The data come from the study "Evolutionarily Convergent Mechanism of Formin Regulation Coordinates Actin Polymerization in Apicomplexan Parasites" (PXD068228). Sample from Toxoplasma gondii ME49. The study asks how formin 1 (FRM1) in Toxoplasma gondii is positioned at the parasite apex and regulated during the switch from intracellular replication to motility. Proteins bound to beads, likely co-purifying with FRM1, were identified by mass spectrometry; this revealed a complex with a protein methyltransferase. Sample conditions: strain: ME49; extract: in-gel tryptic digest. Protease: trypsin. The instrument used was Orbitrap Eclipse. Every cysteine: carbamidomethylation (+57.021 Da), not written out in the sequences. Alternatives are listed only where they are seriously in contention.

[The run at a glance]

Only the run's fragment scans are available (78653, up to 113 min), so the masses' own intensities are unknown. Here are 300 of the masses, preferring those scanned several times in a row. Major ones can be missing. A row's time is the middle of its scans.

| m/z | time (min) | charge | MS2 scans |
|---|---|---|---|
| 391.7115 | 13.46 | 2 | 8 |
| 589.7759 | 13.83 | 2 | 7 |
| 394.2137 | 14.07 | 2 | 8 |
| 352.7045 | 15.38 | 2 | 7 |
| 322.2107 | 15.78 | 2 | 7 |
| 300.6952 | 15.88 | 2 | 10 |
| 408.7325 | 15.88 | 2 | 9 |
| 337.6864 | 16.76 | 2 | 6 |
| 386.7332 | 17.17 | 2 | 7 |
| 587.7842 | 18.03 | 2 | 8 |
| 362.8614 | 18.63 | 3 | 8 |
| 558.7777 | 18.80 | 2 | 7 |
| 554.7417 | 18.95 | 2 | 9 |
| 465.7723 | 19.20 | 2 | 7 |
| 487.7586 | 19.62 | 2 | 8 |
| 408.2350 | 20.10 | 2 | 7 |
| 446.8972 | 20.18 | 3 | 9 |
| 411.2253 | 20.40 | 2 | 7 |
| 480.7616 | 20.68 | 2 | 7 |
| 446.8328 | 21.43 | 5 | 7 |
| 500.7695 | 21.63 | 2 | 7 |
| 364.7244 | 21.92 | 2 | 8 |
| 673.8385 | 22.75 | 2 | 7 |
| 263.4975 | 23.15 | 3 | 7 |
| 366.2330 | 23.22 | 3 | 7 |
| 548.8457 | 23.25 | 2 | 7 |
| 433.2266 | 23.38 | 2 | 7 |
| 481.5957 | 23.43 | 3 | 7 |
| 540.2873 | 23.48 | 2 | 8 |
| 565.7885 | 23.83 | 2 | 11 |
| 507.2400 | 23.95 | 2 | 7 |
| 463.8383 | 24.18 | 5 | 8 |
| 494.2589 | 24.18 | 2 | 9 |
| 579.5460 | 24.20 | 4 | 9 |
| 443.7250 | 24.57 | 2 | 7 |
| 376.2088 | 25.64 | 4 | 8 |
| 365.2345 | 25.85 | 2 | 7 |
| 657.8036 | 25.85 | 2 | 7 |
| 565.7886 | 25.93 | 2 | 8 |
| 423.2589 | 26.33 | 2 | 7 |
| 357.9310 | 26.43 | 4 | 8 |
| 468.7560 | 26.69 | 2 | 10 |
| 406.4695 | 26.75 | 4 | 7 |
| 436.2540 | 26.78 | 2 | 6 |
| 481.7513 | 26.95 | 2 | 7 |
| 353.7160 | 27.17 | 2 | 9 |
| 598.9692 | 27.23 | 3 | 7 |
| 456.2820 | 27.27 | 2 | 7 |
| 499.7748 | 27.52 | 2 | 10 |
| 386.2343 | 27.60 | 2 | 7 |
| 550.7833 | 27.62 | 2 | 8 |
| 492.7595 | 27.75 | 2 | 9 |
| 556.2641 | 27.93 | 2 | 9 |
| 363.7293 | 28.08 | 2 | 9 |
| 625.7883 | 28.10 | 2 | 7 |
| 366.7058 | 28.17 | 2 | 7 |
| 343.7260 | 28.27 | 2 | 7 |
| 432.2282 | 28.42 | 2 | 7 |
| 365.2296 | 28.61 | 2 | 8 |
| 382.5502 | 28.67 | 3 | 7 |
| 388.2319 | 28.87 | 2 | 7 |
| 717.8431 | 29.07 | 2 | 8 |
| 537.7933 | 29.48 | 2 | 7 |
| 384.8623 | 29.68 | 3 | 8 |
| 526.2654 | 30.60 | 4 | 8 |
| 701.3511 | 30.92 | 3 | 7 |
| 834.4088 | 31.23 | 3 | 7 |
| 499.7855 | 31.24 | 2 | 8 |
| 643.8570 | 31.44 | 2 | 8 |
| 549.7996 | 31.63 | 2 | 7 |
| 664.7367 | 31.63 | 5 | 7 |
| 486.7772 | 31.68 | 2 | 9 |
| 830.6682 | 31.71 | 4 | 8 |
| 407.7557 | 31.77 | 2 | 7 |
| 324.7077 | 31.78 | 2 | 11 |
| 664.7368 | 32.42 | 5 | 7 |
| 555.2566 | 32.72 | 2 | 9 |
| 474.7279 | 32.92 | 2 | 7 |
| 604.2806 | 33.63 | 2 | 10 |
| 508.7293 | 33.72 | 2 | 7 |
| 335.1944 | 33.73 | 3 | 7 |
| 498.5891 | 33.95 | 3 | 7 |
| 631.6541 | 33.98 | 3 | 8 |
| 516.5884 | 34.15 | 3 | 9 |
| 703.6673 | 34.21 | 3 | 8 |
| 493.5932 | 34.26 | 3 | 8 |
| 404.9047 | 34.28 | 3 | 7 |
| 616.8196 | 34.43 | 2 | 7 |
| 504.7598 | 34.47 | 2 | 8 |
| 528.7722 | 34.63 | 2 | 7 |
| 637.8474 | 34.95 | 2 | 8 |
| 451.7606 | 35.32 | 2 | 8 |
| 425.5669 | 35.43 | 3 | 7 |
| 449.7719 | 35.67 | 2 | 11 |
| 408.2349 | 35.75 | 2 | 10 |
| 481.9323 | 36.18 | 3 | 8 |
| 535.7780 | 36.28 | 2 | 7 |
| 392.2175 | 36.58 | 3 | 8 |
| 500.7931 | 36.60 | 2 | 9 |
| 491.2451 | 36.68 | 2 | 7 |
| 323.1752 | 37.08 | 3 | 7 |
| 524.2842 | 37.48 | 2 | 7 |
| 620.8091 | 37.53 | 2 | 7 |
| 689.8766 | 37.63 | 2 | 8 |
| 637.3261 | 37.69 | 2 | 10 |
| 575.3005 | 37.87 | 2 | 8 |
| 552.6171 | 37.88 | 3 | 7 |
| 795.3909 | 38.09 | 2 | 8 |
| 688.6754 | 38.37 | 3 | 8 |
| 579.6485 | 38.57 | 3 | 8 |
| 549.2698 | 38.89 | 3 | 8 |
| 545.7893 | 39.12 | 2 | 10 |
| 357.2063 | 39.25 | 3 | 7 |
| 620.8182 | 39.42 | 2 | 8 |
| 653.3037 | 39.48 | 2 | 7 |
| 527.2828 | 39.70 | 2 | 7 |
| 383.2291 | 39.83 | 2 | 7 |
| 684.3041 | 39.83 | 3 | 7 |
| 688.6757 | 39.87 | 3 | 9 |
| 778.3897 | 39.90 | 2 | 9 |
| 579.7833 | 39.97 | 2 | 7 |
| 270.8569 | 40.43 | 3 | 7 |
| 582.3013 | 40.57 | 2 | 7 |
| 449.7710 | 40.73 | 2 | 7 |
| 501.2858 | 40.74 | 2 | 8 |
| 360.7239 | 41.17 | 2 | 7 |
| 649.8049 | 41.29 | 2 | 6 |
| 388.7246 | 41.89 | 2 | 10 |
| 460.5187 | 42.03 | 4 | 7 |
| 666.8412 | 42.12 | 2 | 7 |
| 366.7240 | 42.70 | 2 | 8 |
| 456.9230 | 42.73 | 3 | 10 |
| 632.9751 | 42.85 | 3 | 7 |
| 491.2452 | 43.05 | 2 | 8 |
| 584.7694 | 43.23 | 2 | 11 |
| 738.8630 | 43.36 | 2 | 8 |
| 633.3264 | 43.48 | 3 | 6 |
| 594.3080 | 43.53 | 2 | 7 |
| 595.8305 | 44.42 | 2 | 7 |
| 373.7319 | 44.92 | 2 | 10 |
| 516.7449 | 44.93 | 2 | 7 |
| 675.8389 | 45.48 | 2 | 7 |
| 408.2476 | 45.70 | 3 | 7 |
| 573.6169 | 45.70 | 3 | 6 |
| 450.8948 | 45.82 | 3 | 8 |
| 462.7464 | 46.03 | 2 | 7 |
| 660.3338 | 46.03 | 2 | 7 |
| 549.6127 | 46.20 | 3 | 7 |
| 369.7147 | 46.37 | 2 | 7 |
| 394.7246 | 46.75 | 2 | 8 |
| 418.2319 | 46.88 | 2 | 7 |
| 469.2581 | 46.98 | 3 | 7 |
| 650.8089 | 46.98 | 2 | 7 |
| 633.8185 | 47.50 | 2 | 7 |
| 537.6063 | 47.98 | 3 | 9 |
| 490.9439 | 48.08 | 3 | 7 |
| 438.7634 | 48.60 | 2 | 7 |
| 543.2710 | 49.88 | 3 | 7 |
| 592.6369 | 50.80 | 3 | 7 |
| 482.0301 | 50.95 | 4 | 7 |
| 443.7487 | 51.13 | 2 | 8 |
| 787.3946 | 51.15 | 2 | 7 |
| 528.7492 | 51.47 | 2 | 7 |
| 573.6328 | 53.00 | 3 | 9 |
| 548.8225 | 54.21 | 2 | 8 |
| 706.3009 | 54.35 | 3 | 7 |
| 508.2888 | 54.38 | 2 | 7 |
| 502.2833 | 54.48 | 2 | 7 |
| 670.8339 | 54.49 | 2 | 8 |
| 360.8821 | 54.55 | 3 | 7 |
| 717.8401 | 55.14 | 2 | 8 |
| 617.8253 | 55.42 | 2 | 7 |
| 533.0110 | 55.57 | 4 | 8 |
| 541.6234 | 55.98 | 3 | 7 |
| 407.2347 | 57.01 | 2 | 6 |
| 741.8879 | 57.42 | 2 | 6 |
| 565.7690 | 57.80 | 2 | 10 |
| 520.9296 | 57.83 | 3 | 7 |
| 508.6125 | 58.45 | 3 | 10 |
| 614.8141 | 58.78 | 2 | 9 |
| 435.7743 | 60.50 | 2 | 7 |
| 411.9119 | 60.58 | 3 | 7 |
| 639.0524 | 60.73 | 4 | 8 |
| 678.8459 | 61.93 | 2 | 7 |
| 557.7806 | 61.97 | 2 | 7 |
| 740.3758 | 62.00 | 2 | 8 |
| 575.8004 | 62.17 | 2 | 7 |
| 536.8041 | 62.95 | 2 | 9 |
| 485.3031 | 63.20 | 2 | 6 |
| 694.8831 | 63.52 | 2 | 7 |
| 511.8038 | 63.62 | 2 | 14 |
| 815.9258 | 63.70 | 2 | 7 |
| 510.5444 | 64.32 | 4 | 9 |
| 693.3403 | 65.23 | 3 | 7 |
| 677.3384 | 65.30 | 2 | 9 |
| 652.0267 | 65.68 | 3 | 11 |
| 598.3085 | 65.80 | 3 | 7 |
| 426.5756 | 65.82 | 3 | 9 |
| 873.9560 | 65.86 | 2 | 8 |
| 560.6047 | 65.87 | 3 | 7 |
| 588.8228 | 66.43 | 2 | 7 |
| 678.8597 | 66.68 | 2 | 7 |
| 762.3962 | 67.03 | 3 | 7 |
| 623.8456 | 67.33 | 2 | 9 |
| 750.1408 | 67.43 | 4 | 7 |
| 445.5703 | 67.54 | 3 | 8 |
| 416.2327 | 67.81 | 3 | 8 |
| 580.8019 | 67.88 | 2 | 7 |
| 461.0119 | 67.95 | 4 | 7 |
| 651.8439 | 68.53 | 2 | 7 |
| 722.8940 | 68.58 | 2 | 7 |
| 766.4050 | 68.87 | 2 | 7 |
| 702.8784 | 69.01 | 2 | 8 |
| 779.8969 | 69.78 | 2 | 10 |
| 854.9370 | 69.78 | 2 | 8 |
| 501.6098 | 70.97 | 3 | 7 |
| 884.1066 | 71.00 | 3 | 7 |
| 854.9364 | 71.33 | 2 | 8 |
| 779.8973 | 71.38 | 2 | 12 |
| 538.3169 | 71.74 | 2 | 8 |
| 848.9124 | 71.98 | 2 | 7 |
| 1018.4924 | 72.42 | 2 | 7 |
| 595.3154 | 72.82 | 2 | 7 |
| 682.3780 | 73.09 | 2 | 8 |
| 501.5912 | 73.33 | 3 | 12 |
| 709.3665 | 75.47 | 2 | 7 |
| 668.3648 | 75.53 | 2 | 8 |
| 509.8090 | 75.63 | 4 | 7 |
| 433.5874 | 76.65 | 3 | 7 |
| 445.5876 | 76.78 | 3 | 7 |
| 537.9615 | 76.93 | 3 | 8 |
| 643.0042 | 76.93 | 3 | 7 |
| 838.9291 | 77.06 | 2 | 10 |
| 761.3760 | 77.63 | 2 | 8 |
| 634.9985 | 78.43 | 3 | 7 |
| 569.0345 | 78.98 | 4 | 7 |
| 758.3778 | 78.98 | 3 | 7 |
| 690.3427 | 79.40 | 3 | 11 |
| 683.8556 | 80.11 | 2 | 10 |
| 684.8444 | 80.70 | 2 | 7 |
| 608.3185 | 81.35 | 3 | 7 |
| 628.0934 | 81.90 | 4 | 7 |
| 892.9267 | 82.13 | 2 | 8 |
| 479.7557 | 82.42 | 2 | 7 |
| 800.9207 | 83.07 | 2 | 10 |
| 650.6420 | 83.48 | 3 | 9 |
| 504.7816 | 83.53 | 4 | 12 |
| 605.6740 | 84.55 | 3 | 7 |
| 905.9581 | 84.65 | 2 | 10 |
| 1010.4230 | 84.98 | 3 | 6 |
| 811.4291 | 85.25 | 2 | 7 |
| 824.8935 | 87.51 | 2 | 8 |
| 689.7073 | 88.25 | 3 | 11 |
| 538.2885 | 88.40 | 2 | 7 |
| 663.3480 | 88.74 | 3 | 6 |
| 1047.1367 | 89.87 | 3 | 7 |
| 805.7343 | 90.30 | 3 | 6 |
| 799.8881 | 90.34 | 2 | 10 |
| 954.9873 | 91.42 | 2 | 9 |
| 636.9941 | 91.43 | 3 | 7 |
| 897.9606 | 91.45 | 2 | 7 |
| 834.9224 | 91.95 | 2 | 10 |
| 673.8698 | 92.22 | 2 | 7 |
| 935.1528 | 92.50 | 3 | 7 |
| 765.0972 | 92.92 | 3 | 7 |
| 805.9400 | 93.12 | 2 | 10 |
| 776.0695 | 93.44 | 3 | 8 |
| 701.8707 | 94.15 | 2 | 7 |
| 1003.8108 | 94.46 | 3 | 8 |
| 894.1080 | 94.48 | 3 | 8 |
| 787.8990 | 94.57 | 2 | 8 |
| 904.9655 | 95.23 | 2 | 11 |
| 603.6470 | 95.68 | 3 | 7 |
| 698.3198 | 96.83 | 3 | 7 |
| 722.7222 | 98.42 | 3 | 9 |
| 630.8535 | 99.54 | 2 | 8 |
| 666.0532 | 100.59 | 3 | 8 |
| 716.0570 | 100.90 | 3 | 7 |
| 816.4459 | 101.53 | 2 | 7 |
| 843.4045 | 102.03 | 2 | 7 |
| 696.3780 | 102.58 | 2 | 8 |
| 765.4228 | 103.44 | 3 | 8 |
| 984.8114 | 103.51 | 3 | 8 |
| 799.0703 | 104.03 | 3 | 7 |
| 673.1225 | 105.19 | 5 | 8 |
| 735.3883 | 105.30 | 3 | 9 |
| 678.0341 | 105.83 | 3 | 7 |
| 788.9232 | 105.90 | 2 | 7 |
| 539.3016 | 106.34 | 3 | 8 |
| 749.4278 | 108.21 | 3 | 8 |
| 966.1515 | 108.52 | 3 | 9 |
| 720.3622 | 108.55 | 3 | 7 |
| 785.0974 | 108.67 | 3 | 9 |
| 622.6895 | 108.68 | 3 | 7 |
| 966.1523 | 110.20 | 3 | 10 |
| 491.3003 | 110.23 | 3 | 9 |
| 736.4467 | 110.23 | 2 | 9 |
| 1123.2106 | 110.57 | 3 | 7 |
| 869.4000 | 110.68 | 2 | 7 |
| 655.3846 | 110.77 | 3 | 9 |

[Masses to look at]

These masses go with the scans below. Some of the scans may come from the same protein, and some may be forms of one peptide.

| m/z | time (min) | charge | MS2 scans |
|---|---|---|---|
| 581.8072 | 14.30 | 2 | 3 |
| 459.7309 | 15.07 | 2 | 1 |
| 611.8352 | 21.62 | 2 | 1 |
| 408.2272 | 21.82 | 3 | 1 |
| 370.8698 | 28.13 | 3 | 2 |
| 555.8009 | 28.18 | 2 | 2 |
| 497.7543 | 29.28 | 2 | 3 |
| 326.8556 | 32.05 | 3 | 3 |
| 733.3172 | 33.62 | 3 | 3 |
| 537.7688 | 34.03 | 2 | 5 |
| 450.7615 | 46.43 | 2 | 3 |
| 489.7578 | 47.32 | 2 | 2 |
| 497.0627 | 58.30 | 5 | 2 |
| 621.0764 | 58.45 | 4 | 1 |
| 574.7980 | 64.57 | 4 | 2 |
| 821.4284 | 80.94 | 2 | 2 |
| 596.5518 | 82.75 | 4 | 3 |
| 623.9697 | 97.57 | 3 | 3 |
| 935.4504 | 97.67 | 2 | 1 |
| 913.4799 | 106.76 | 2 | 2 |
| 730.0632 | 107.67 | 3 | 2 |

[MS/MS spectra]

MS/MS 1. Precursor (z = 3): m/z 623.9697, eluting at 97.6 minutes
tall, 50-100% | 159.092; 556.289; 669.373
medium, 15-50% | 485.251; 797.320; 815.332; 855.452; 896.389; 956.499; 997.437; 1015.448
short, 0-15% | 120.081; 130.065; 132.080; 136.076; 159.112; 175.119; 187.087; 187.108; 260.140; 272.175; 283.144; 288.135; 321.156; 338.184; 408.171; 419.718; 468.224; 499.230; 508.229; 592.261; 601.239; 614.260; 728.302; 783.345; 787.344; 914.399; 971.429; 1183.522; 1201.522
Peaks accounted for:
* 556.29 = y4
* 669.37 = y5
* 159.09 = W immonium
* 997.44 = b9-H2O
* 956.50 = y7
* 815.33 = b7
* 855.45 = y6
* 485.25 = y3
* 797.32 = b7-H2O
* 896.39 = b8-H2O
* 1015.45 = b9
* 175.12 = y1
* 728.30 = b6
* 120.08 = F immonium
* 321.16 = y2-NH3
* 187.11 = a2
* 260.14 = internal-TW-CO
* 499.23 = b4
* 614.26 = b5
* 914.40 = b8
* 338.18 = y2
* 288.14 = internal-TW
* 136.08 = Y immonium
* 1183.52 = b10-H2O
* 592.26 = b10-H2O(2+)
* 408.17 = b7(2+)
* 508.23 = b9(2+)
* 1201.52 = b10
* 468.22 = y3-NH3
* 419.72 = y6-NH3(2+)
Sequences that fit:
- DVFHDNSVTWLAFYR (99%)

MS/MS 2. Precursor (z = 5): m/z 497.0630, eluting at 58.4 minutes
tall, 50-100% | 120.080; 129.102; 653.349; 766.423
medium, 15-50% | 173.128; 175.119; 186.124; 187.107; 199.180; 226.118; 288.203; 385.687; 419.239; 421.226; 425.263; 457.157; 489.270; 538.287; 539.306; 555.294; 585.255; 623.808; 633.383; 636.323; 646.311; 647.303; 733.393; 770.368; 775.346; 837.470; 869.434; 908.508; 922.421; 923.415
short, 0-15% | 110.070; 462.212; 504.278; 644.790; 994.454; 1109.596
Peaks accounted for:
* 120.08 = F immonium
* 653.35 = y5
* 538.29 = y14(3+)
* 837.47 = y7
* 555.29 = y10(2+)
* 385.69 = b7(2+)
* 425.26 = y3
* 770.37 = b7
* 288.20 = y2
* 489.27 = y13(3+)
* 175.12 = y1
* 636.32 = y5-NH3
* 539.31 = y4
* 908.51 = y8
* 419.24 = y7(2+)
* 733.39 = y13(2+)
* 869.43 = b8
* 186.12 = b2
* 457.16 = internal-PEDD
* 110.07 = H immonium
Sequences that fit:
- GKKPEDDVFDKINSAALNNHLR (99%)

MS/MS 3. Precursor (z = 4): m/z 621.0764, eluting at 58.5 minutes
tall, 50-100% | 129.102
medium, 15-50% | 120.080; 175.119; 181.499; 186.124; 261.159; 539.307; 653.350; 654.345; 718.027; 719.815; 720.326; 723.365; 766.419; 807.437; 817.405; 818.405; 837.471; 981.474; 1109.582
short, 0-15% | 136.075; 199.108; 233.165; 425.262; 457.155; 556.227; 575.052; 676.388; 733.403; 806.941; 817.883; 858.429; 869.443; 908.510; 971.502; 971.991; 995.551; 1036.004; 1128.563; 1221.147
The same neutral mass as scan 2, in a different charge state and at about the same time. Shared peaks include scan 2's b8, y1, y3, y4, y5, y7, y8 and y13(2+).
Peaks accounted for:
* 653.35 = y5
* 766.42 = y6
* 837.47 = y7
* 723.37 = y19(3+)
* 186.12 = b2
* 1109.58 = y10
* 175.12 = y1
* 120.08 = F immonium
* 539.31 = y4
* 807.44 = y14(2+)+i
* 995.55 = y9
* 806.94 = y14(2+)
* 858.43 = b16(2+)
* 1036.00 = y18(2+)
* 425.26 = y3
* 971.50 = y17(2+)
* 556.23 = internal-PEDDV
* 971.99 = b18(2+)
* 908.51 = y8
* 869.44 = b8
* 733.40 = y13(2+)
* 457.16 = internal-PEDD
Sequences that fit:
- GKKPEDDVFDKINSAALNNHLR (99%)

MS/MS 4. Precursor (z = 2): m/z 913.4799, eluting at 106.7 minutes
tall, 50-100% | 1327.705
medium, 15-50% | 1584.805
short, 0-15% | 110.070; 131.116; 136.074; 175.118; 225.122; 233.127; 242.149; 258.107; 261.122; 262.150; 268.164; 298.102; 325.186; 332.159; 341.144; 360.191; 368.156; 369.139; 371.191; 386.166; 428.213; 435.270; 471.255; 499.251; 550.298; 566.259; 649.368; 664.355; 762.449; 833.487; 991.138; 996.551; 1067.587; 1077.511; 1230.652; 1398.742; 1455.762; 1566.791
Peaks accounted for:
* 1327.71 = y11
* 1584.81 = y14
* 1067.59 = y9
* 1455.76 = y13
* 996.55 = y8
* 242.15 = b2
* 833.49 = y7
* 435.27 = y3
* 1230.65 = y10
* 258.11 = internal-QE
* 1398.74 = y12
* 261.12 = internal-PY
* 233.13 = internal-PY-CO
* 225.12 = b2-NH3
* 762.45 = y6
* 371.19 = b3
* 550.30 = y4
* 175.12 = y1
* 649.37 = y5
* 332.16 = internal-APY
* 386.17 = internal-QEGA
* 471.26 = a5
* 664.36 = y11(2+)
* 499.25 = b5
* 428.21 = b4
* 1566.79 = y14-H2O
* 566.26 = internal-PYAYA
* 136.07 = Y immonium
Sequences that fit:
- LQEGAPYAYALVDFIR (99%)

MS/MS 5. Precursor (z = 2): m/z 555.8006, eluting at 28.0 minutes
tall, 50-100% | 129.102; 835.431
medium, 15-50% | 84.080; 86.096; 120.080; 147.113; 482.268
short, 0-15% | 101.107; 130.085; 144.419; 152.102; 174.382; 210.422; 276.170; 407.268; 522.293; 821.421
Peaks accounted for:
* 129.10 = y1-H2O
* 835.43 = y7
* 482.27 = y8(2+)
* 120.08 = F immonium
* 147.11 = y1
* 84.08 = K-NH3 immonium
* 86.10 = L/I immonium
* 130.09 = y1-NH3
* 407.27 = y3
* 276.17 = b2
* 522.29 = y4
* 101.11 = K immonium
Sequences that fit:
- FKGQQDFLK (99%)

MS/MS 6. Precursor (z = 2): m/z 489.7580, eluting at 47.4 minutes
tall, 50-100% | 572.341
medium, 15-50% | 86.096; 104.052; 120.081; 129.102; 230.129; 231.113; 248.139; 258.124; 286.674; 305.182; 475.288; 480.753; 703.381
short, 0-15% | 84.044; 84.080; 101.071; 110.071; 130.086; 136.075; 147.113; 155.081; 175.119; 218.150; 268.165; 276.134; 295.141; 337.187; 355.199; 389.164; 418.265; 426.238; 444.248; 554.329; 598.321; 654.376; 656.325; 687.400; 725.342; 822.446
Peaks accounted for:
* 572.34 = y6
* 480.75 = prec-H2O(2+)
* 104.05 = M immonium
* 286.67 = y6(2+)
* 703.38 = y7
* 258.12 = b2-H2O
* 86.10 = L/I immonium
* 129.10 = y1-H2O
* 120.08 = F immonium
* 475.29 = y5
* 248.14 = a2
* 305.18 = y3
* 147.11 = y1
* 389.16 = b3-H2O
* 84.08 = K-NH3 immonium
* 130.09 = y1-NH3
* 276.13 = b2
* 218.15 = y2
* 84.04 = Q-NH3 immonium
* 554.33 = y6-H2O
* 101.07 = a1
* 268.17 = internal-PGL
* 426.24 = internal-PGLSA
* 656.33 = b6-H2O
* 155.08 = internal-PG
* 418.27 = y4
* 355.20 = internal-PGLS
Sequences that fit:
- QFMPGLSAK (99%)

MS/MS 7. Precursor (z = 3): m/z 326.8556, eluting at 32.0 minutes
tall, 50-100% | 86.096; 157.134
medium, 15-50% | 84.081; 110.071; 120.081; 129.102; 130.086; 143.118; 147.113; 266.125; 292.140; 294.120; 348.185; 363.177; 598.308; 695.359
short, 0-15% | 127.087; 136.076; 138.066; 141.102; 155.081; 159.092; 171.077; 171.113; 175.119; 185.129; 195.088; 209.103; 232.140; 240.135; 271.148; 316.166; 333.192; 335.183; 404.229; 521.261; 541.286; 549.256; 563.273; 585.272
Peaks accounted for:
* 86.10 = L/I immonium
* 157.13 = internal-AL-CO
* 129.10 = y1-H2O
* 110.07 = H immonium
* 363.18 = internal-PGHA
* 292.14 = internal-PGH
* 84.08 = K-NH3 immonium
* 348.19 = y6(2+)
* 695.36 = y6
* 147.11 = y1
* 143.12 = a2
* 130.09 = y1-NH3
* 598.31 = y5
* 266.13 = internal-GHA
* 404.23 = y3
* 209.10 = internal-HA
* 333.19 = y2
* 195.09 = internal-GH
* 549.26 = internal-PGHAW
* 171.11 = b2
* 271.15 = y4(2+)
* 541.29 = y4
* 185.13 = internal-AL
* 159.09 = W immonium
* 155.08 = internal-PG
* 127.09 = internal-PG-CO
* 316.17 = y2-NH3
Sequences that fit:
- VALPGHAWK (99%)

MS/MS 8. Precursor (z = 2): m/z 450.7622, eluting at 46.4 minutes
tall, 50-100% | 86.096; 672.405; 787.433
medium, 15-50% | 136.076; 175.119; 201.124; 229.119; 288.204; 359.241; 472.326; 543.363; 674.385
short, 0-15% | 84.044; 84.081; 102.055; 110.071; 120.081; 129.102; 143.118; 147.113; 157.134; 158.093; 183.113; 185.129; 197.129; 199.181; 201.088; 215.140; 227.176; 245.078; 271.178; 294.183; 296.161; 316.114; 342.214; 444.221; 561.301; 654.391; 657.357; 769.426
Peaks accounted for:
* 86.10 = L/I immonium
* 787.43 = y7
* 672.41 = y6
* 543.36 = y5
* 472.33 = y4
* 229.12 = b2
* 201.12 = a2
* 175.12 = y1
* 359.24 = y3
* 288.20 = y2
* 102.06 = E immonium
* 157.13 = internal-AL-CO
* 654.39 = y6-H2O
* 316.11 = internal-DEA
* 84.04 = E-H2O immonium
* 185.13 = internal-AL
* 245.08 = internal-DE
* 158.09 = y1-NH3
* 271.18 = y2-NH3
* 342.21 = y3-NH3
* 201.09 = internal-EA
* 769.43 = y7-H2O
Sequences that fit:
- LDEALALR (99%)

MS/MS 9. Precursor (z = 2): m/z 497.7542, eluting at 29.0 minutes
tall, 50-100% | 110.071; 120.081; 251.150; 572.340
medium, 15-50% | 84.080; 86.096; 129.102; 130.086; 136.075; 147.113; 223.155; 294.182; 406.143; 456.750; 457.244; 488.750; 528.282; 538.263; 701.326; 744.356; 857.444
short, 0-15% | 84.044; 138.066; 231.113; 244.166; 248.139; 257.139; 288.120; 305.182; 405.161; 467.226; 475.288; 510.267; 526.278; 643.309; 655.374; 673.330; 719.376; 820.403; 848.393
Compared with scan 6, the neutral mass is about 15.99 Da heavier. The peaks in common include that scan's y1, y3, y5 and y6. Shifted by that mass: that scan's y7 to 719.38.
Peaks accounted for:
* 120.08 = F immonium
* 572.34 = y6
* 147.11 = y1
* 129.10 = y1-H2O
* 130.09 = y1-NH3
* 488.75 = prec-H2O(2+)
* 84.08 = K-NH3 immonium
* 86.10 = L/I immonium
* 406.14 = b3-NH3
* 305.18 = y3
* 719.38 = y7
* 475.29 = y5
* 84.04 = Q-NH3 immonium
* 820.40 = a8
* 655.37 = y7-CH4SO
* 248.14 = a2
* 405.16 = b3-H2O
* 848.39 = b8
Sequences that fit:
- QFM[Oxidation]PGLSAK (99%)

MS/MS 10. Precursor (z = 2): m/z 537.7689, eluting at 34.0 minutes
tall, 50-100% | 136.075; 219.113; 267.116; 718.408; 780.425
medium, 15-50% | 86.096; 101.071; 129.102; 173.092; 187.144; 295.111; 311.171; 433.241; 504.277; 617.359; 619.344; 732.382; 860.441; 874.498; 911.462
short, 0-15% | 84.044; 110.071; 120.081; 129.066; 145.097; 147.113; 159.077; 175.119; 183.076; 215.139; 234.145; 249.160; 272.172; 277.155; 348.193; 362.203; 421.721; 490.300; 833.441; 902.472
Peaks accounted for:
* 267.12 = a2
* 136.08 = Y immonium
* 780.43 = y7
* 504.28 = y5
* 129.10 = y1-H2O
* 86.10 = L/I immonium
* 617.36 = y6
* 295.11 = b2
* 433.24 = y4
* 101.07 = Q immonium
* 911.46 = y8
* 348.19 = internal-YLA
* 234.15 = y2
* 249.16 = internal-YL-CO
* 362.20 = y3
* 277.16 = internal-YL
* 84.04 = Q-NH3 immonium
* 147.11 = y1
Sequences that fit:
- YMYLAAQSK (99%)
Probable co-eluting peptide: EAGVVETTLR [z=2] - y1 175.12, y4 490.30, y5 619.34, y6 718.41, y8 874.50

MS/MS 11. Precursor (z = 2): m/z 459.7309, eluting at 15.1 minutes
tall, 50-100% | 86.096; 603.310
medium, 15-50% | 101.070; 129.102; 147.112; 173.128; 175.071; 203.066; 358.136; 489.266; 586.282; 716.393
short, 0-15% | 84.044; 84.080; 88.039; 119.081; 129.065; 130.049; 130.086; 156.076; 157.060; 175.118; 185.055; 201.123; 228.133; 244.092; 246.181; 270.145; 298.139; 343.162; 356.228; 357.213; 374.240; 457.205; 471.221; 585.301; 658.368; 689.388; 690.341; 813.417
Peaks accounted for:
* 603.31 = y5
* 86.10 = L/I immonium
* 175.07 = a2
* 716.39 = y6
* 358.14 = internal-NDQ
* 489.27 = y4
* 129.10 = y1-H2O
* 147.11 = y1
* 203.07 = b2
* 586.28 = y5-NH3
* 173.13 = internal-SI-CO
* 101.07 = Q immonium
* 84.08 = K-NH3 immonium
* 246.18 = y2
* 88.04 = a1
* 457.21 = internal-NDQV
* 244.09 = internal-DQ
* 130.09 = y1-NH3
* 357.21 = y3-NH3
* 84.04 = Q-NH3 immonium
* 374.24 = y3
* 201.12 = internal-SI
* 185.06 = b2-H2O
* 298.14 = b3-H2O
* 471.22 = internal-INDQ
* 228.13 = internal-IN
* 356.23 = y3-H2O
* 585.30 = y5-H2O
* 343.16 = internal-IND
Sequences that fit:
- DSINDQVK (99%)

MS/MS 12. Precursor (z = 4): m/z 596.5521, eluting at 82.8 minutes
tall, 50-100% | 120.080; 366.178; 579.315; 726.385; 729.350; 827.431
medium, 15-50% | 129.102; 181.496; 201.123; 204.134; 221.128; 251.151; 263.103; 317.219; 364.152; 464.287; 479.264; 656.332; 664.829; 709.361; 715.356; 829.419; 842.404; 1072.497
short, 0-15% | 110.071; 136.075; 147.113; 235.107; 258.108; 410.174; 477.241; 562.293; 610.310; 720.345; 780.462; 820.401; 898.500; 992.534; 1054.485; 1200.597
Peaks accounted for:
* 120.08 = F immonium
* 827.43 = y7
* 726.39 = y6
* 579.32 = y5
* 729.35 = b12(2+)
* 366.18 = b3
* 204.13 = y2
* 129.10 = y1-H2O
* 464.29 = y4
* 317.22 = y3
* 1072.50 = b9
* 479.26 = b4
* 251.15 = internal-HL
* 364.15 = internal-TFD
* 201.12 = a2
* 842.40 = b7
* 263.10 = internal-FD
* 709.36 = b6-H2O
* 664.83 = b11(2+)
* 410.17 = internal-FDF
* 110.07 = H immonium
* 720.35 = b12-H2O(2+)
* 147.11 = y1
* 1054.49 = b9-H2O
* 258.11 = internal-QE
* 235.11 = internal-FD-CO
* 820.40 = b14-H2O(2+)
* 1200.60 = b10
Sequences that fit:
- VEHLTFDTEKQEVTFDFLGK (99%)

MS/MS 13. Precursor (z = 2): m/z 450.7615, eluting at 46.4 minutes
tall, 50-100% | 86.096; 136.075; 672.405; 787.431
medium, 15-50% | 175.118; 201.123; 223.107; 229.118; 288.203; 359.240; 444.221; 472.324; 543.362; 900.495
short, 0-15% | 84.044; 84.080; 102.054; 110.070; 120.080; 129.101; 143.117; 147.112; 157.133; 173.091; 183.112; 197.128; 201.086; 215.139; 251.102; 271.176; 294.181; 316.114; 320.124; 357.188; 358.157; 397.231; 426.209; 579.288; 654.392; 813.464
The same precursor as scan 8 and at about the same time. The peaks in common include scan 8's b2, y1, y2, y3, y4, y5, y6 and y7.
Peaks accounted for:
* 86.10 = L/I immonium
* 787.43 = y7
* 672.41 = y6
* 288.20 = y2
* 543.36 = y5
* 175.12 = y1
* 472.32 = y4
* 229.12 = b2
* 201.12 = a2
* 359.24 = y3
* 173.09 = internal-EA-CO
* 102.05 = E immonium
* 84.04 = E-H2O immonium
* 316.11 = internal-DEA
* 271.18 = y2-NH3
* 201.09 = internal-EA
* 654.39 = y6-H2O
* 358.16 = b3
Sequences that fit:
- LDEALALR (99%)

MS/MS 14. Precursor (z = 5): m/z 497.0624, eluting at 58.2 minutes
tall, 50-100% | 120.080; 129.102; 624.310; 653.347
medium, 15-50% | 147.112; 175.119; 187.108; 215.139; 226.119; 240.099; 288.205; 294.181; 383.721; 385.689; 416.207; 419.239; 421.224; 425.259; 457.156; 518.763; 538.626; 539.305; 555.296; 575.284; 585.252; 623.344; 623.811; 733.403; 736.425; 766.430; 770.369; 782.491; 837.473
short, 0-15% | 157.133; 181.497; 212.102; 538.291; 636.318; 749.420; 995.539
Same neutral mass as scan 3, at another charge and at about the same time. Recurring here: scan 3's y1, y3, y4, y5, y6, y7, y9 and y13(2+).
Peaks accounted for:
* 653.35 = y5
* 120.08 = F immonium
* 837.47 = y7
* 766.43 = y6
* 425.26 = y3
* 175.12 = y1
* 539.31 = y4
* 385.69 = b7(2+)
* 770.37 = b7
* 288.21 = y2
* 555.30 = y10(2+)
* 457.16 = internal-PEDD
* 419.24 = y7(2+)
* 538.63 = y14(3+)+i
* 383.72 = y6(2+)
* 733.40 = y13(2+)
* 636.32 = y5-NH3
* 995.54 = y9
* 538.29 = y14(3+)
Sequences that fit:
- GKKPEDDVFDKINSAALNNHLR (99%)

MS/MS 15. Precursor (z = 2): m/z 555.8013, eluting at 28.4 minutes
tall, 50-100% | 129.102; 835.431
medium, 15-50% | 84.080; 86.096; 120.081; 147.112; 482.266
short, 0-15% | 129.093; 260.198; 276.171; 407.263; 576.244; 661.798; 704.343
The same precursor as scan 5 and at about the same time. The peaks in common include scan 5's b2, y1, y3, y7 and y8(2+).
Peaks accounted for:
* 129.10 = y1-H2O
* 835.43 = y7
* 482.27 = y8(2+)
* 120.08 = F immonium
* 147.11 = y1
* 86.10 = L/I immonium
* 84.08 = K-NH3 immonium
* 407.26 = y3
* 704.34 = b6
* 260.20 = y2
* 276.17 = b2
Sequences that fit:
- FKGQQDFLK (99%)

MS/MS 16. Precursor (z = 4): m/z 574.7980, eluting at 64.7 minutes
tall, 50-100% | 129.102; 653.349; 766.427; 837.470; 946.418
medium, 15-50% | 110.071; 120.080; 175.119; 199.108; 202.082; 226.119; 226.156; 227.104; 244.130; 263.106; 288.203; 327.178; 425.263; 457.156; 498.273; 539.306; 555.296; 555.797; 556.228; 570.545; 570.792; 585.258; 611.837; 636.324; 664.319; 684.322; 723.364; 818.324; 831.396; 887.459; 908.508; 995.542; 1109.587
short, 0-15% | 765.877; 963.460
Relative to scan 14, this peptide measures about 185.11 Da lighter. Recurring here: that scan's y2, y3, y4, y5, y6, y7, y9 and y10(2+). Shifted by that mass: scan 14's b7 to 585.26 (b5 here).
Peaks accounted for:
* 653.35 = y5
* 837.47 = y7
* 766.43 = y6
* 946.42 = b8
* 684.32 = b6
* 539.31 = y4
* 120.08 = F immonium
* 425.26 = y3
* 723.36 = y19(3+)
* 175.12 = y1
* 570.55 = prec-NH3(4+)
* 570.79 = prec-NH3(4+)+i
* 831.40 = b7
* 995.54 = y9
* 288.20 = y2
* 1109.59 = y10
* 908.51 = y8
* 457.16 = internal-PEDD
* 498.27 = y9(2+)
* 585.26 = b5
* 555.80 = y10(2+)+i
* 555.30 = y10(2+)
* 556.23 = internal-PEDDV
* 327.18 = y5(2+)
* 227.10 = b4-NH3(2+)
* 202.08 = internal-NS
* 226.16 = b2
* 110.07 = H immonium
* 636.32 = y5-NH3
* 611.84 = y11(2+)
* 244.13 = internal-DK
* 765.88 = b14(2+)
Sequences that fit:
- KPEDDVFDKINSAALNNHLR (99%)

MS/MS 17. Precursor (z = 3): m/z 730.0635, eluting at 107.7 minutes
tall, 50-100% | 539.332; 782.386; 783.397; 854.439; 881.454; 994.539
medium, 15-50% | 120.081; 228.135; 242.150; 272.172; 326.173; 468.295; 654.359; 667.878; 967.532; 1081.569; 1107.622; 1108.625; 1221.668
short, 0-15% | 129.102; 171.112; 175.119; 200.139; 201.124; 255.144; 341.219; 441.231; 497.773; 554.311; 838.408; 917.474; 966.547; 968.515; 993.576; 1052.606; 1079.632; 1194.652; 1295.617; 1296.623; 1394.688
Peaks accounted for:
* 881.45 = b7
* 994.54 = b8
* 854.44 = y8
* 539.33 = y5
* 783.40 = y7
* 782.39 = b6
* 468.30 = y4
* 1081.57 = y10
* 654.36 = y6
* 272.17 = y2
* 1221.67 = b10
* 120.08 = F immonium
* 228.14 = internal-LN
* 967.53 = y9
* 1108.63 = b9+i
* 667.88 = b11(2+)
* 1107.62 = b9
* 1194.65 = y11
* 966.55 = a8
* 175.12 = y1
* 497.77 = b8(2+)
* 200.14 = internal-LN-CO
* 341.22 = internal-ILN
* 441.23 = b7(2+)
* 255.14 = y2-NH3
* 554.31 = b9(2+)
* 1079.63 = a9
Sequences that fit:
- RIFSYDVILNLAEDAPVPR (99%)

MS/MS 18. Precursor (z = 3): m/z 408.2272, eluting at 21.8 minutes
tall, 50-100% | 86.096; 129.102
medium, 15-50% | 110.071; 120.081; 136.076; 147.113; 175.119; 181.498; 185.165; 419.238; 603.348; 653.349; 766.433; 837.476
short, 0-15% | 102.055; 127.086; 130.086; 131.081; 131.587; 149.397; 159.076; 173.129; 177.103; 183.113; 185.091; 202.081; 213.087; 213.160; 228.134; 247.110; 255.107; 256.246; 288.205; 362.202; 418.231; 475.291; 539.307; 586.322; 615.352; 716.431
Against scan 16, this peptide measures about 1073.50 Da lighter. Recurring here: that scan's y1, y2, y4, y5, y6 and y7.
Peaks accounted for:
* 86.10 = L/I immonium
* 653.35 = y5
* 766.43 = y6
* 175.12 = y1
* 837.48 = y7
* 110.07 = H immonium
* 419.24 = y7(2+)
* 539.31 = y4
* 288.21 = y2
* 228.13 = b2
Sequences that fit:
- INSAALNNHLR (99%)

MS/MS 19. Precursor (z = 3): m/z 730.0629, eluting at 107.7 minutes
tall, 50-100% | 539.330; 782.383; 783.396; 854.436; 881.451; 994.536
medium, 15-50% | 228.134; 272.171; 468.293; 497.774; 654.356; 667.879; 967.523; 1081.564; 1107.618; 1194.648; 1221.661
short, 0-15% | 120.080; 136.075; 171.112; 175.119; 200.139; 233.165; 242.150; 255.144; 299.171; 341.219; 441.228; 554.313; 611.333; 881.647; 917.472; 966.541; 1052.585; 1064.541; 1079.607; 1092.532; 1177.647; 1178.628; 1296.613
Same precursor as scan 17 and at about the same time. Shared peaks include scan 17's y4, y5, y6, y7, y8, y9, y10 and y11.
Peaks accounted for:
* 994.54 = b8
* 881.45 = b7
* 854.44 = y8
* 783.40 = y7
* 539.33 = y5
* 782.38 = b6
* 468.29 = y4
* 1221.66 = b10
* 1081.56 = y10
* 272.17 = y2
* 967.52 = y9
* 654.36 = y6
* 1107.62 = b9
* 228.13 = internal-LN
* 667.88 = b11(2+)
* 497.77 = b8(2+)
* 1194.65 = y11
* 120.08 = F immonium
* 255.14 = y2-NH3
* 341.22 = internal-ILN
* 966.54 = a8
* 441.23 = b7(2+)
* 554.31 = b9(2+)
* 200.14 = internal-LN-CO
* 1064.54 = y10-NH3
* 136.08 = Y immonium
* 175.12 = y1
* 299.17 = internal-NLA
* 611.33 = b10(2+)
Sequences that fit:
- RIFSYDVILNLAEDAPVPR (99%)

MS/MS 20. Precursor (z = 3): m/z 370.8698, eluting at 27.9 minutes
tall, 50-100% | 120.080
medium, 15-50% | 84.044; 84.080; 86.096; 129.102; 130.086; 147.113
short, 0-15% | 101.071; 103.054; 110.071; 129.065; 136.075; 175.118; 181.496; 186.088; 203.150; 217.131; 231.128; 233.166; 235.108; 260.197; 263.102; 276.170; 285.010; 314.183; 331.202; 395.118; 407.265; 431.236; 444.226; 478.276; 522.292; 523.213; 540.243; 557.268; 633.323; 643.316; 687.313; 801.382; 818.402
The same neutral mass as scan 15, in a different charge state and at about the same time. The peaks in common include that scan's b2, y1, y2 and y3.
Peaks accounted for:
* 120.08 = F immonium
* 129.10 = y1-H2O
* 84.08 = K-NH3 immonium
* 147.11 = y1
* 86.10 = L/I immonium
* 130.09 = y1-NH3
* 84.04 = Q-NH3 immonium
* 260.20 = y2
* 235.11 = internal-DF-CO
* 407.27 = y3
* 276.17 = b2
* 522.29 = y4
* 186.09 = internal-GQ
* 263.10 = internal-DF
* 101.07 = Q immonium
* 687.31 = b6-NH3
* 633.32 = y5-NH3
* 314.18 = internal-KGQ
* 818.40 = y7-NH3
* 231.13 = b4(2+)
* 444.23 = b4-NH3
Sequences that fit:
- FKGQQDFLK (99%)

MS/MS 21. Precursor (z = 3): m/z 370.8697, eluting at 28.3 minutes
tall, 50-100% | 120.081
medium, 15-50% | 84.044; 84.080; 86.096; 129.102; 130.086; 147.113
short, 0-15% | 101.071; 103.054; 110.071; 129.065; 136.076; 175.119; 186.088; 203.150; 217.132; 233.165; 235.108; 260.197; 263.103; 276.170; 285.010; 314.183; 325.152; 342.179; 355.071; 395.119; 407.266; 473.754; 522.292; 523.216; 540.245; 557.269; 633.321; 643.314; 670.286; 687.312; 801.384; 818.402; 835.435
Same precursor as scan 20 and at about the same time. The peaks in common include that scan's b2, y1, y2, y3 and y4.
Peaks accounted for:
* 120.08 = F immonium
* 129.10 = y1-H2O
* 84.08 = K-NH3 immonium
* 147.11 = y1
* 86.10 = L/I immonium
* 130.09 = y1-NH3
* 84.04 = Q-NH3 immonium
* 260.20 = y2
* 407.27 = y3
* 276.17 = b2
* 235.11 = internal-DF-CO
* 186.09 = internal-GQ
* 522.29 = y4
* 263.10 = internal-DF
* 633.32 = y5-NH3
* 314.18 = internal-KGQ
* 818.40 = y7-NH3
* 687.31 = b6-NH3
* 473.75 = y8-NH3(2+)
* 101.07 = Q immonium
* 835.44 = y7
Sequences that fit:
- FKGQQDFLK (99%)

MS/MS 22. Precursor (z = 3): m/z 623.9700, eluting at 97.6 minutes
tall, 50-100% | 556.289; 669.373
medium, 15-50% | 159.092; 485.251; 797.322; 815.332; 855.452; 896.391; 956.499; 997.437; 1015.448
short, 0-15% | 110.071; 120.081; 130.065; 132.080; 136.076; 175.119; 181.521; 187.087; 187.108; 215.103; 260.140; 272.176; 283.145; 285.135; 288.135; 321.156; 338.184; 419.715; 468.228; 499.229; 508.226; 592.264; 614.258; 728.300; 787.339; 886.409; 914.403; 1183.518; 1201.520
The same precursor as scan 1 and at about the same time. The peaks in common include that scan's b10, y1, y2, y3, y4, y5, y6 and y7.
Peaks accounted for:
* 556.29 = y4
* 669.37 = y5
* 956.50 = y7
* 159.09 = W immonium
* 997.44 = b9-H2O
* 855.45 = y6
* 815.33 = b7
* 485.25 = y3
* 797.32 = b7-H2O
* 896.39 = b8-H2O
* 1015.45 = b9
* 728.30 = b6
* 175.12 = y1
* 499.23 = b4
* 288.14 = internal-TW
* 321.16 = y2-NH3
* 187.11 = a2
* 614.26 = b5
* 914.40 = b8
* 260.14 = internal-TW-CO
* 120.08 = F immonium
* 338.18 = y2
* 136.08 = Y immonium
* 508.23 = b9(2+)
* 592.26 = b10-H2O(2+)
* 886.41 = a8
* 110.07 = H immonium
* 215.10 = b2
* 468.23 = y3-NH3
* 1183.52 = b10-H2O
* 1201.52 = b10
* 285.14 = internal-FH
* 787.34 = a7
* 419.72 = y6-NH3(2+)
Sequences that fit:
- DVFHDNSVTWLAFYR (99%)

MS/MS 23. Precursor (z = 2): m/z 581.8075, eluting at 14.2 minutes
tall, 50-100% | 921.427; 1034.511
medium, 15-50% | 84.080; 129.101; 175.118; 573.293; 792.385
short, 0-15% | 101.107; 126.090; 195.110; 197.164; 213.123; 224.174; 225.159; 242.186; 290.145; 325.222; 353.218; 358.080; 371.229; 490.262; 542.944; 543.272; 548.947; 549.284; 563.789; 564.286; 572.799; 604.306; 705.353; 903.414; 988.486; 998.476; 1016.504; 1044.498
Peaks accounted for:
* 921.43 = y8
* 1034.51 = y9
* 792.39 = y7
* 84.08 = K-NH3 immonium
* 573.29 = prec-NH3(2+)
* 175.12 = y1
* 705.35 = y6
* 903.41 = y8-H2O
* 242.19 = b2
* 604.31 = y5
* 572.80 = prec-H2O(2+)
* 371.23 = b3
* 490.26 = y4
* 988.49 = b9
* 224.17 = b2-H2O
* 225.16 = b2-NH3
* 353.22 = b3-H2O
* 101.11 = a1
* 1016.50 = y9-H2O
* 290.15 = y2
Sequences that fit:
- KLESTNSLDR (99%)

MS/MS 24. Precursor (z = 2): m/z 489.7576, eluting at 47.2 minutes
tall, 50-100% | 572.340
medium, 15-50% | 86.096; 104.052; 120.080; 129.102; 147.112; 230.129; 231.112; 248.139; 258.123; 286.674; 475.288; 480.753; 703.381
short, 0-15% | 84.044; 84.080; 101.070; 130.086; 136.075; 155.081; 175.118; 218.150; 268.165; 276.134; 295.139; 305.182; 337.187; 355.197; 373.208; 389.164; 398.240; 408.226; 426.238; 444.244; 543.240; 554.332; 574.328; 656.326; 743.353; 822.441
The same precursor as scan 6 and at about the same time. Shared peaks include scan 6's b2, y1, y2, y3, y5, y6, y6(2+) and y7.
Peaks accounted for:
* 572.34 = y6
* 104.05 = M immonium
* 480.75 = prec-H2O(2+)
* 286.67 = y6(2+)
* 703.38 = y7
* 129.10 = y1-H2O
* 258.12 = b2-H2O
* 120.08 = F immonium
* 86.10 = L/I immonium
* 475.29 = y5
* 147.11 = y1
* 248.14 = a2
* 305.18 = y3
* 389.16 = b3-H2O
* 130.09 = y1-NH3
* 84.08 = K-NH3 immonium
* 218.15 = y2
* 84.04 = Q-NH3 immonium
* 276.13 = b2
* 543.24 = b5-H2O
* 554.33 = y6-H2O
* 101.07 = a1
* 268.17 = internal-PGL
* 743.35 = b7-H2O
* 355.20 = internal-PGLS
* 656.33 = b6-H2O
* 155.08 = internal-PG
Sequences that fit:
- QFMPGLSAK (99%)

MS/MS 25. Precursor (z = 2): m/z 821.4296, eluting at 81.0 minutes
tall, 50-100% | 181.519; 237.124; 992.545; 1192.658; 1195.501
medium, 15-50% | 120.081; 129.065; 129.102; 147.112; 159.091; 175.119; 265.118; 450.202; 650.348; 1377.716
Peaks accounted for:
* 992.55 = y8
* 237.12 = a2
* 1192.66 = y10
* 265.12 = b2
* 450.20 = b4
* 1377.72 = y12
* 120.08 = F immonium
* 650.35 = y5
* 147.11 = y1
* 129.10 = y1-H2O
Sequences that fit:
- TYNASITLQNELFK (90%)

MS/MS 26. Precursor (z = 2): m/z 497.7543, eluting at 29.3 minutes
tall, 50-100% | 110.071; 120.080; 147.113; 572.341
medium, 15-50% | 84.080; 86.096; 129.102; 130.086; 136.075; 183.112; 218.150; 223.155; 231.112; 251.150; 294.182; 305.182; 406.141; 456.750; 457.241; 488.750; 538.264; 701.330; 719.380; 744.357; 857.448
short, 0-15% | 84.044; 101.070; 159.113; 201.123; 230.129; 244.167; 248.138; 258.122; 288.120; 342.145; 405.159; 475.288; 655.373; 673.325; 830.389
The same precursor as scan 9 and at about the same time. The peaks in common include scan 9's y1, y3, y5, y6 and y7.
Peaks accounted for:
* 572.34 = y6
* 120.08 = F immonium
* 147.11 = y1
* 129.10 = y1-H2O
* 130.09 = y1-NH3
* 84.08 = K-NH3 immonium
* 86.10 = L/I immonium
* 488.75 = prec-H2O(2+)
* 406.14 = b3-NH3
* 305.18 = y3
* 218.15 = y2
* 719.38 = y7
* 84.04 = Q-NH3 immonium
* 405.16 = b3-H2O
* 201.12 = y2-NH3
* 248.14 = a2
* 655.37 = y7-CH4SO
* 475.29 = y5
* 101.07 = a1
* 258.12 = b2-H2O
* 830.39 = b8-H2O
Sequences that fit:
- QFM[Oxidation]PGLSAK (99%)

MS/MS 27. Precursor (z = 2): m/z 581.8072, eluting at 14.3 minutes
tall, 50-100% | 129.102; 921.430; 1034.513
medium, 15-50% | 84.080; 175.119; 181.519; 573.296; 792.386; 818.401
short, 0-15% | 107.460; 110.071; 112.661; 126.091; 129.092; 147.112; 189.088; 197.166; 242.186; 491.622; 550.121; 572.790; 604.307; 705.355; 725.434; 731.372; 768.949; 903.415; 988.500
Same precursor as scan 23 and at about the same time. Recurring here: scan 23's b2, b9, y1, y5, y6, y7, y8 and y9.
Peaks accounted for:
* 921.43 = y8
* 1034.51 = y9
* 792.39 = y7
* 84.08 = K-NH3 immonium
* 175.12 = y1
* 573.30 = prec-NH3(2+)
* 604.31 = y5
* 705.36 = y6
* 903.42 = y8-H2O
* 242.19 = b2
* 988.50 = b9
* 189.09 = internal-ST
Sequences that fit:
- KLESTNSLDR (99%)

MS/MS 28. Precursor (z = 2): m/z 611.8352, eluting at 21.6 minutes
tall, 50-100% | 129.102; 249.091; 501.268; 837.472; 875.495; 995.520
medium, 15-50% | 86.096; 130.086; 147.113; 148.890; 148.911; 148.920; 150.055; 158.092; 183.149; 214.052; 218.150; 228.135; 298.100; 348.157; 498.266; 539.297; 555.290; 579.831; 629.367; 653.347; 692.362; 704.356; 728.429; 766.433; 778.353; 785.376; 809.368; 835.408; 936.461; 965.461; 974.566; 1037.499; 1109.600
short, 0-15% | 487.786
The same neutral mass as scan 18, in a different charge state and at about the same time. Recurring here: scan 18's b2, y4, y5, y6 and y7.
Peaks accounted for:
* 995.52 = y9
* 837.47 = y7
* 158.09 = y1-NH3
* 766.43 = y6
* 498.27 = y9(2+)
* 653.35 = y5
* 86.10 = L/I immonium
* 555.29 = y10(2+)
* 1109.60 = y10
* 539.30 = y4
* 228.14 = b2
Sequences that fit:
- INSAALNNHLR (90%)
Probable co-eluting peptide: TM[Oxidation]VFVKPDAAK [z=2] - y1 147.11, y2 218.15, b2 249.09, b3 348.16, y5 501.27, y7 728.43, y8 875.50, y9 974.57

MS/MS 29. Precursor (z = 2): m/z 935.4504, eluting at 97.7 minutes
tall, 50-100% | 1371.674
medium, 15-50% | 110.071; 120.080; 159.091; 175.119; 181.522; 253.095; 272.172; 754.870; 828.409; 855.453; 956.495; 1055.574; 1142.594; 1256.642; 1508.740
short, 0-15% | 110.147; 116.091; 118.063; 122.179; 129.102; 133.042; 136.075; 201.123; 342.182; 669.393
Same neutral mass as scan 1, at another charge and at about the same time. Shared peaks include scan 1's y1, y6 and y7.
Peaks accounted for:
* 1371.67 = y11
* 754.87 = y12(2+)
* 1256.64 = y10
* 110.07 = H immonium
* 120.08 = F immonium
* 956.50 = y7
* 1508.74 = y12
* 175.12 = y1
* 1142.59 = y9
* 1055.57 = y8
* 828.41 = y13(2+)
* 253.10 = internal-HD
* 855.45 = y6
* 159.09 = W immonium
* 136.08 = Y immonium
* 201.12 = internal-VT
Sequences that fit:
- DVFHDNSVTWLAFYR (99%)

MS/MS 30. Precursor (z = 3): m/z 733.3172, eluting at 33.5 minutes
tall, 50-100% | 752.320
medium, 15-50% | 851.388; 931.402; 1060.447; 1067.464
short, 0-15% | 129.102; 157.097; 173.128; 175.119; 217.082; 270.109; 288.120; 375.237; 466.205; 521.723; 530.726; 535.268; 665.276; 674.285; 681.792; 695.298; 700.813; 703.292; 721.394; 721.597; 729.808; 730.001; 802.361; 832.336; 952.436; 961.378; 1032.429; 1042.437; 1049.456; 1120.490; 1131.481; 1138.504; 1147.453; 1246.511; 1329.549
Peaks accounted for:
* 752.32 = y6
* 851.39 = y7
* 1067.46 = y9
* 931.40 = b9
* 1060.45 = b10
* 952.44 = y8
* 695.30 = y5
* 175.12 = y1
* 802.36 = b8
* 530.73 = b10(2+)
* 535.27 = y4
* 1246.51 = b12
* 1329.55 = b13-H2O
* 217.08 = internal-DT
* 1131.48 = b11
* 665.28 = b13-H2O(2+)
* 129.10 = a2
* 1138.50 = y10
* 466.21 = b9(2+)
* 674.29 = b13(2+)
* 1049.46 = y9-H2O
* 270.11 = internal-ADT-H2O
* 375.24 = y3
* 1120.49 = y10-H2O
* 521.72 = b10-H2O(2+)
* 832.34 = b16(2+)
* 1042.44 = b10-H2O
* 157.10 = b2
* 288.12 = internal-ADT
Sequences that fit:
- VGGEKDTDEEADTVGCCSLR (99%)

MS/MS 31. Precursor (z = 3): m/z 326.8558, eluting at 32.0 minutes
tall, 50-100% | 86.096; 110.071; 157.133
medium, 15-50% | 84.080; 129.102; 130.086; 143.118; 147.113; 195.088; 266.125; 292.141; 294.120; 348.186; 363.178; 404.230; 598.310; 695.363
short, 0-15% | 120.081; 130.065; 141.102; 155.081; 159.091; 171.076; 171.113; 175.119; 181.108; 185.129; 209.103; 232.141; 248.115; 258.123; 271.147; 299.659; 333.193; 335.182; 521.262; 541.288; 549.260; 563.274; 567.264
The same precursor as scan 7 and at about the same time. Recurring here: that scan's y1, y2, y3, y4, y4(2+), y5, y6 and y6(2+).
Peaks accounted for:
* 86.10 = L/I immonium
* 157.13 = internal-AL-CO
* 110.07 = H immonium
* 363.18 = internal-PGHA
* 292.14 = internal-PGH
* 129.10 = y1-H2O
* 84.08 = K-NH3 immonium
* 147.11 = y1
* 598.31 = y5
* 130.09 = y1-NH3
* 695.36 = y6
* 348.19 = y6(2+)
* 143.12 = a2
* 266.13 = internal-GHA
* 195.09 = internal-GH
* 404.23 = y3
* 209.10 = internal-HA
* 333.19 = y2
* 271.15 = y4(2+)
* 171.11 = b2
* 541.29 = y4
* 549.26 = internal-PGHAW
* 155.08 = internal-PG
* 159.09 = W immonium
* 185.13 = internal-AL
* 258.12 = internal-AW
* 299.66 = y5(2+)
* 181.11 = internal-HA-CO
Sequences that fit:
- VALPGHAWK (99%)

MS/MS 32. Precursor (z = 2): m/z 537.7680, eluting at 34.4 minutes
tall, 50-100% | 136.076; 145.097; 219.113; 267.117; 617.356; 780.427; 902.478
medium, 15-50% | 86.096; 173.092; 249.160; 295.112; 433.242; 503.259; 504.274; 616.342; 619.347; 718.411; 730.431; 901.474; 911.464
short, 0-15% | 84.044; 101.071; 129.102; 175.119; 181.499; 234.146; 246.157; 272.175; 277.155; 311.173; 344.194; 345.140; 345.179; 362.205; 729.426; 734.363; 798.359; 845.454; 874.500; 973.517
The same precursor as scan 10 and at about the same time. Shared peaks include that scan's b2, y2, y3, y4, y5, y7 and y8.
Peaks accounted for:
* 780.43 = y7
* 267.12 = a2
* 136.08 = Y immonium
* 504.27 = y5
* 295.11 = b2
* 911.46 = y8
* 86.10 = L/I immonium
* 249.16 = internal-YL-CO
* 433.24 = y4
* 101.07 = Q immonium
* 129.10 = y1-H2O
* 234.15 = y2
* 277.16 = internal-YL
* 362.21 = y3
* 344.19 = y3-H2O
* 84.04 = Q-NH3 immonium
* 345.18 = y3-NH3
Sequences that fit:
- YMYLAAQSK (99%)
Probable co-eluting peptide: TAGDLIQEAR [z=2] - b2 173.09, y1 175.12, y2 246.16, b4 345.14, y4 503.26, y5 616.34, y6 729.43, y8 901.47

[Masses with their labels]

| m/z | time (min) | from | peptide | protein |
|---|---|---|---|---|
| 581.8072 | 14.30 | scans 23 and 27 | KLESTNSLDR | DNA topoisomerase I (S8F040) |
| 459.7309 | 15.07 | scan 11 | DSINDQVK | DNA topoisomerase I (S8F040) |
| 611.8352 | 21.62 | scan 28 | INSAALNNHLR | DNA topoisomerase I (S8F040) |
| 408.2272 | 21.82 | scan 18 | INSAALNNHLR | DNA topoisomerase I (S8F040) |
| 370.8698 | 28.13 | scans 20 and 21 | FKGQQDFLK | DNA topoisomerase I (S8F040) |
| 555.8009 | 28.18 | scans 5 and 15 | FKGQQDFLK | DNA topoisomerase I (S8F040) |
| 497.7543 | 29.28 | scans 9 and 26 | QFM[Oxidation]PGLSAK | DNA topoisomerase I (S8F040) |
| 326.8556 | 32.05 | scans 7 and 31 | VALPGHAWK | DNA topoisomerase I (S8F040) |
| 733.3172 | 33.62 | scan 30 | VGGEKDTDEEADTVGCCSLR | DNA topoisomerase I (S8F040) |
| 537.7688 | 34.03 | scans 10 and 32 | YMYLAAQSK | DNA topoisomerase I (S8F040) |
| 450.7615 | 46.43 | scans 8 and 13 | LDEALALR | DNA topoisomerase I (S8F040) |
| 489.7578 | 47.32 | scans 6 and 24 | QFMPGLSAK | DNA topoisomerase I (S8F040) |
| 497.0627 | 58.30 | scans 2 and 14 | GKKPEDDVFDKINSAALNNHLR | DNA topoisomerase I (S8F040) |
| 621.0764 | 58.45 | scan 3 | GKKPEDDVFDKINSAALNNHLR | DNA topoisomerase I (S8F040) |
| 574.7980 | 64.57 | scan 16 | KPEDDVFDKINSAALNNHLR | DNA topoisomerase I (S8F040) |
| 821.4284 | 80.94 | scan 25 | TYNASITLQNELFK | DNA topoisomerase I (S8F040) |
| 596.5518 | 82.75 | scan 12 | VEHLTFDTEKQEVTFDFLGK | DNA topoisomerase I (S8F040) |
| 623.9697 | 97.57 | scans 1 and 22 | DVFHDNSVTWLAFYR | DNA topoisomerase I (S8F040) |
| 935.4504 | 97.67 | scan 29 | DVFHDNSVTWLAFYR | DNA topoisomerase I (S8F040) |
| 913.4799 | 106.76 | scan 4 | LQEGAPYAYALVDFIR | DNA topoisomerase I (S8F040) |
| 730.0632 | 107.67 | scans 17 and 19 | RIFSYDVILNLAEDAPVPR | DNA topoisomerase I (S8F040) |

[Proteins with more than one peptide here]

- Scans 1, 2, 3, 4, 5, 6, 7, 8, 9, 10, 11, 12, 13, 14, 15, 16, 17, 18, 19, 20, 21, 22, 23, 24, 25, 26, 27, 28, 29, 30, 31 and 32: 16 peptides of DNA topoisomerase I (TGME49_234360, S8F040). These scans cover residues 377-392, 421-489, 510-519, 535-574, 599-629 and 633-654 of its 890 residues.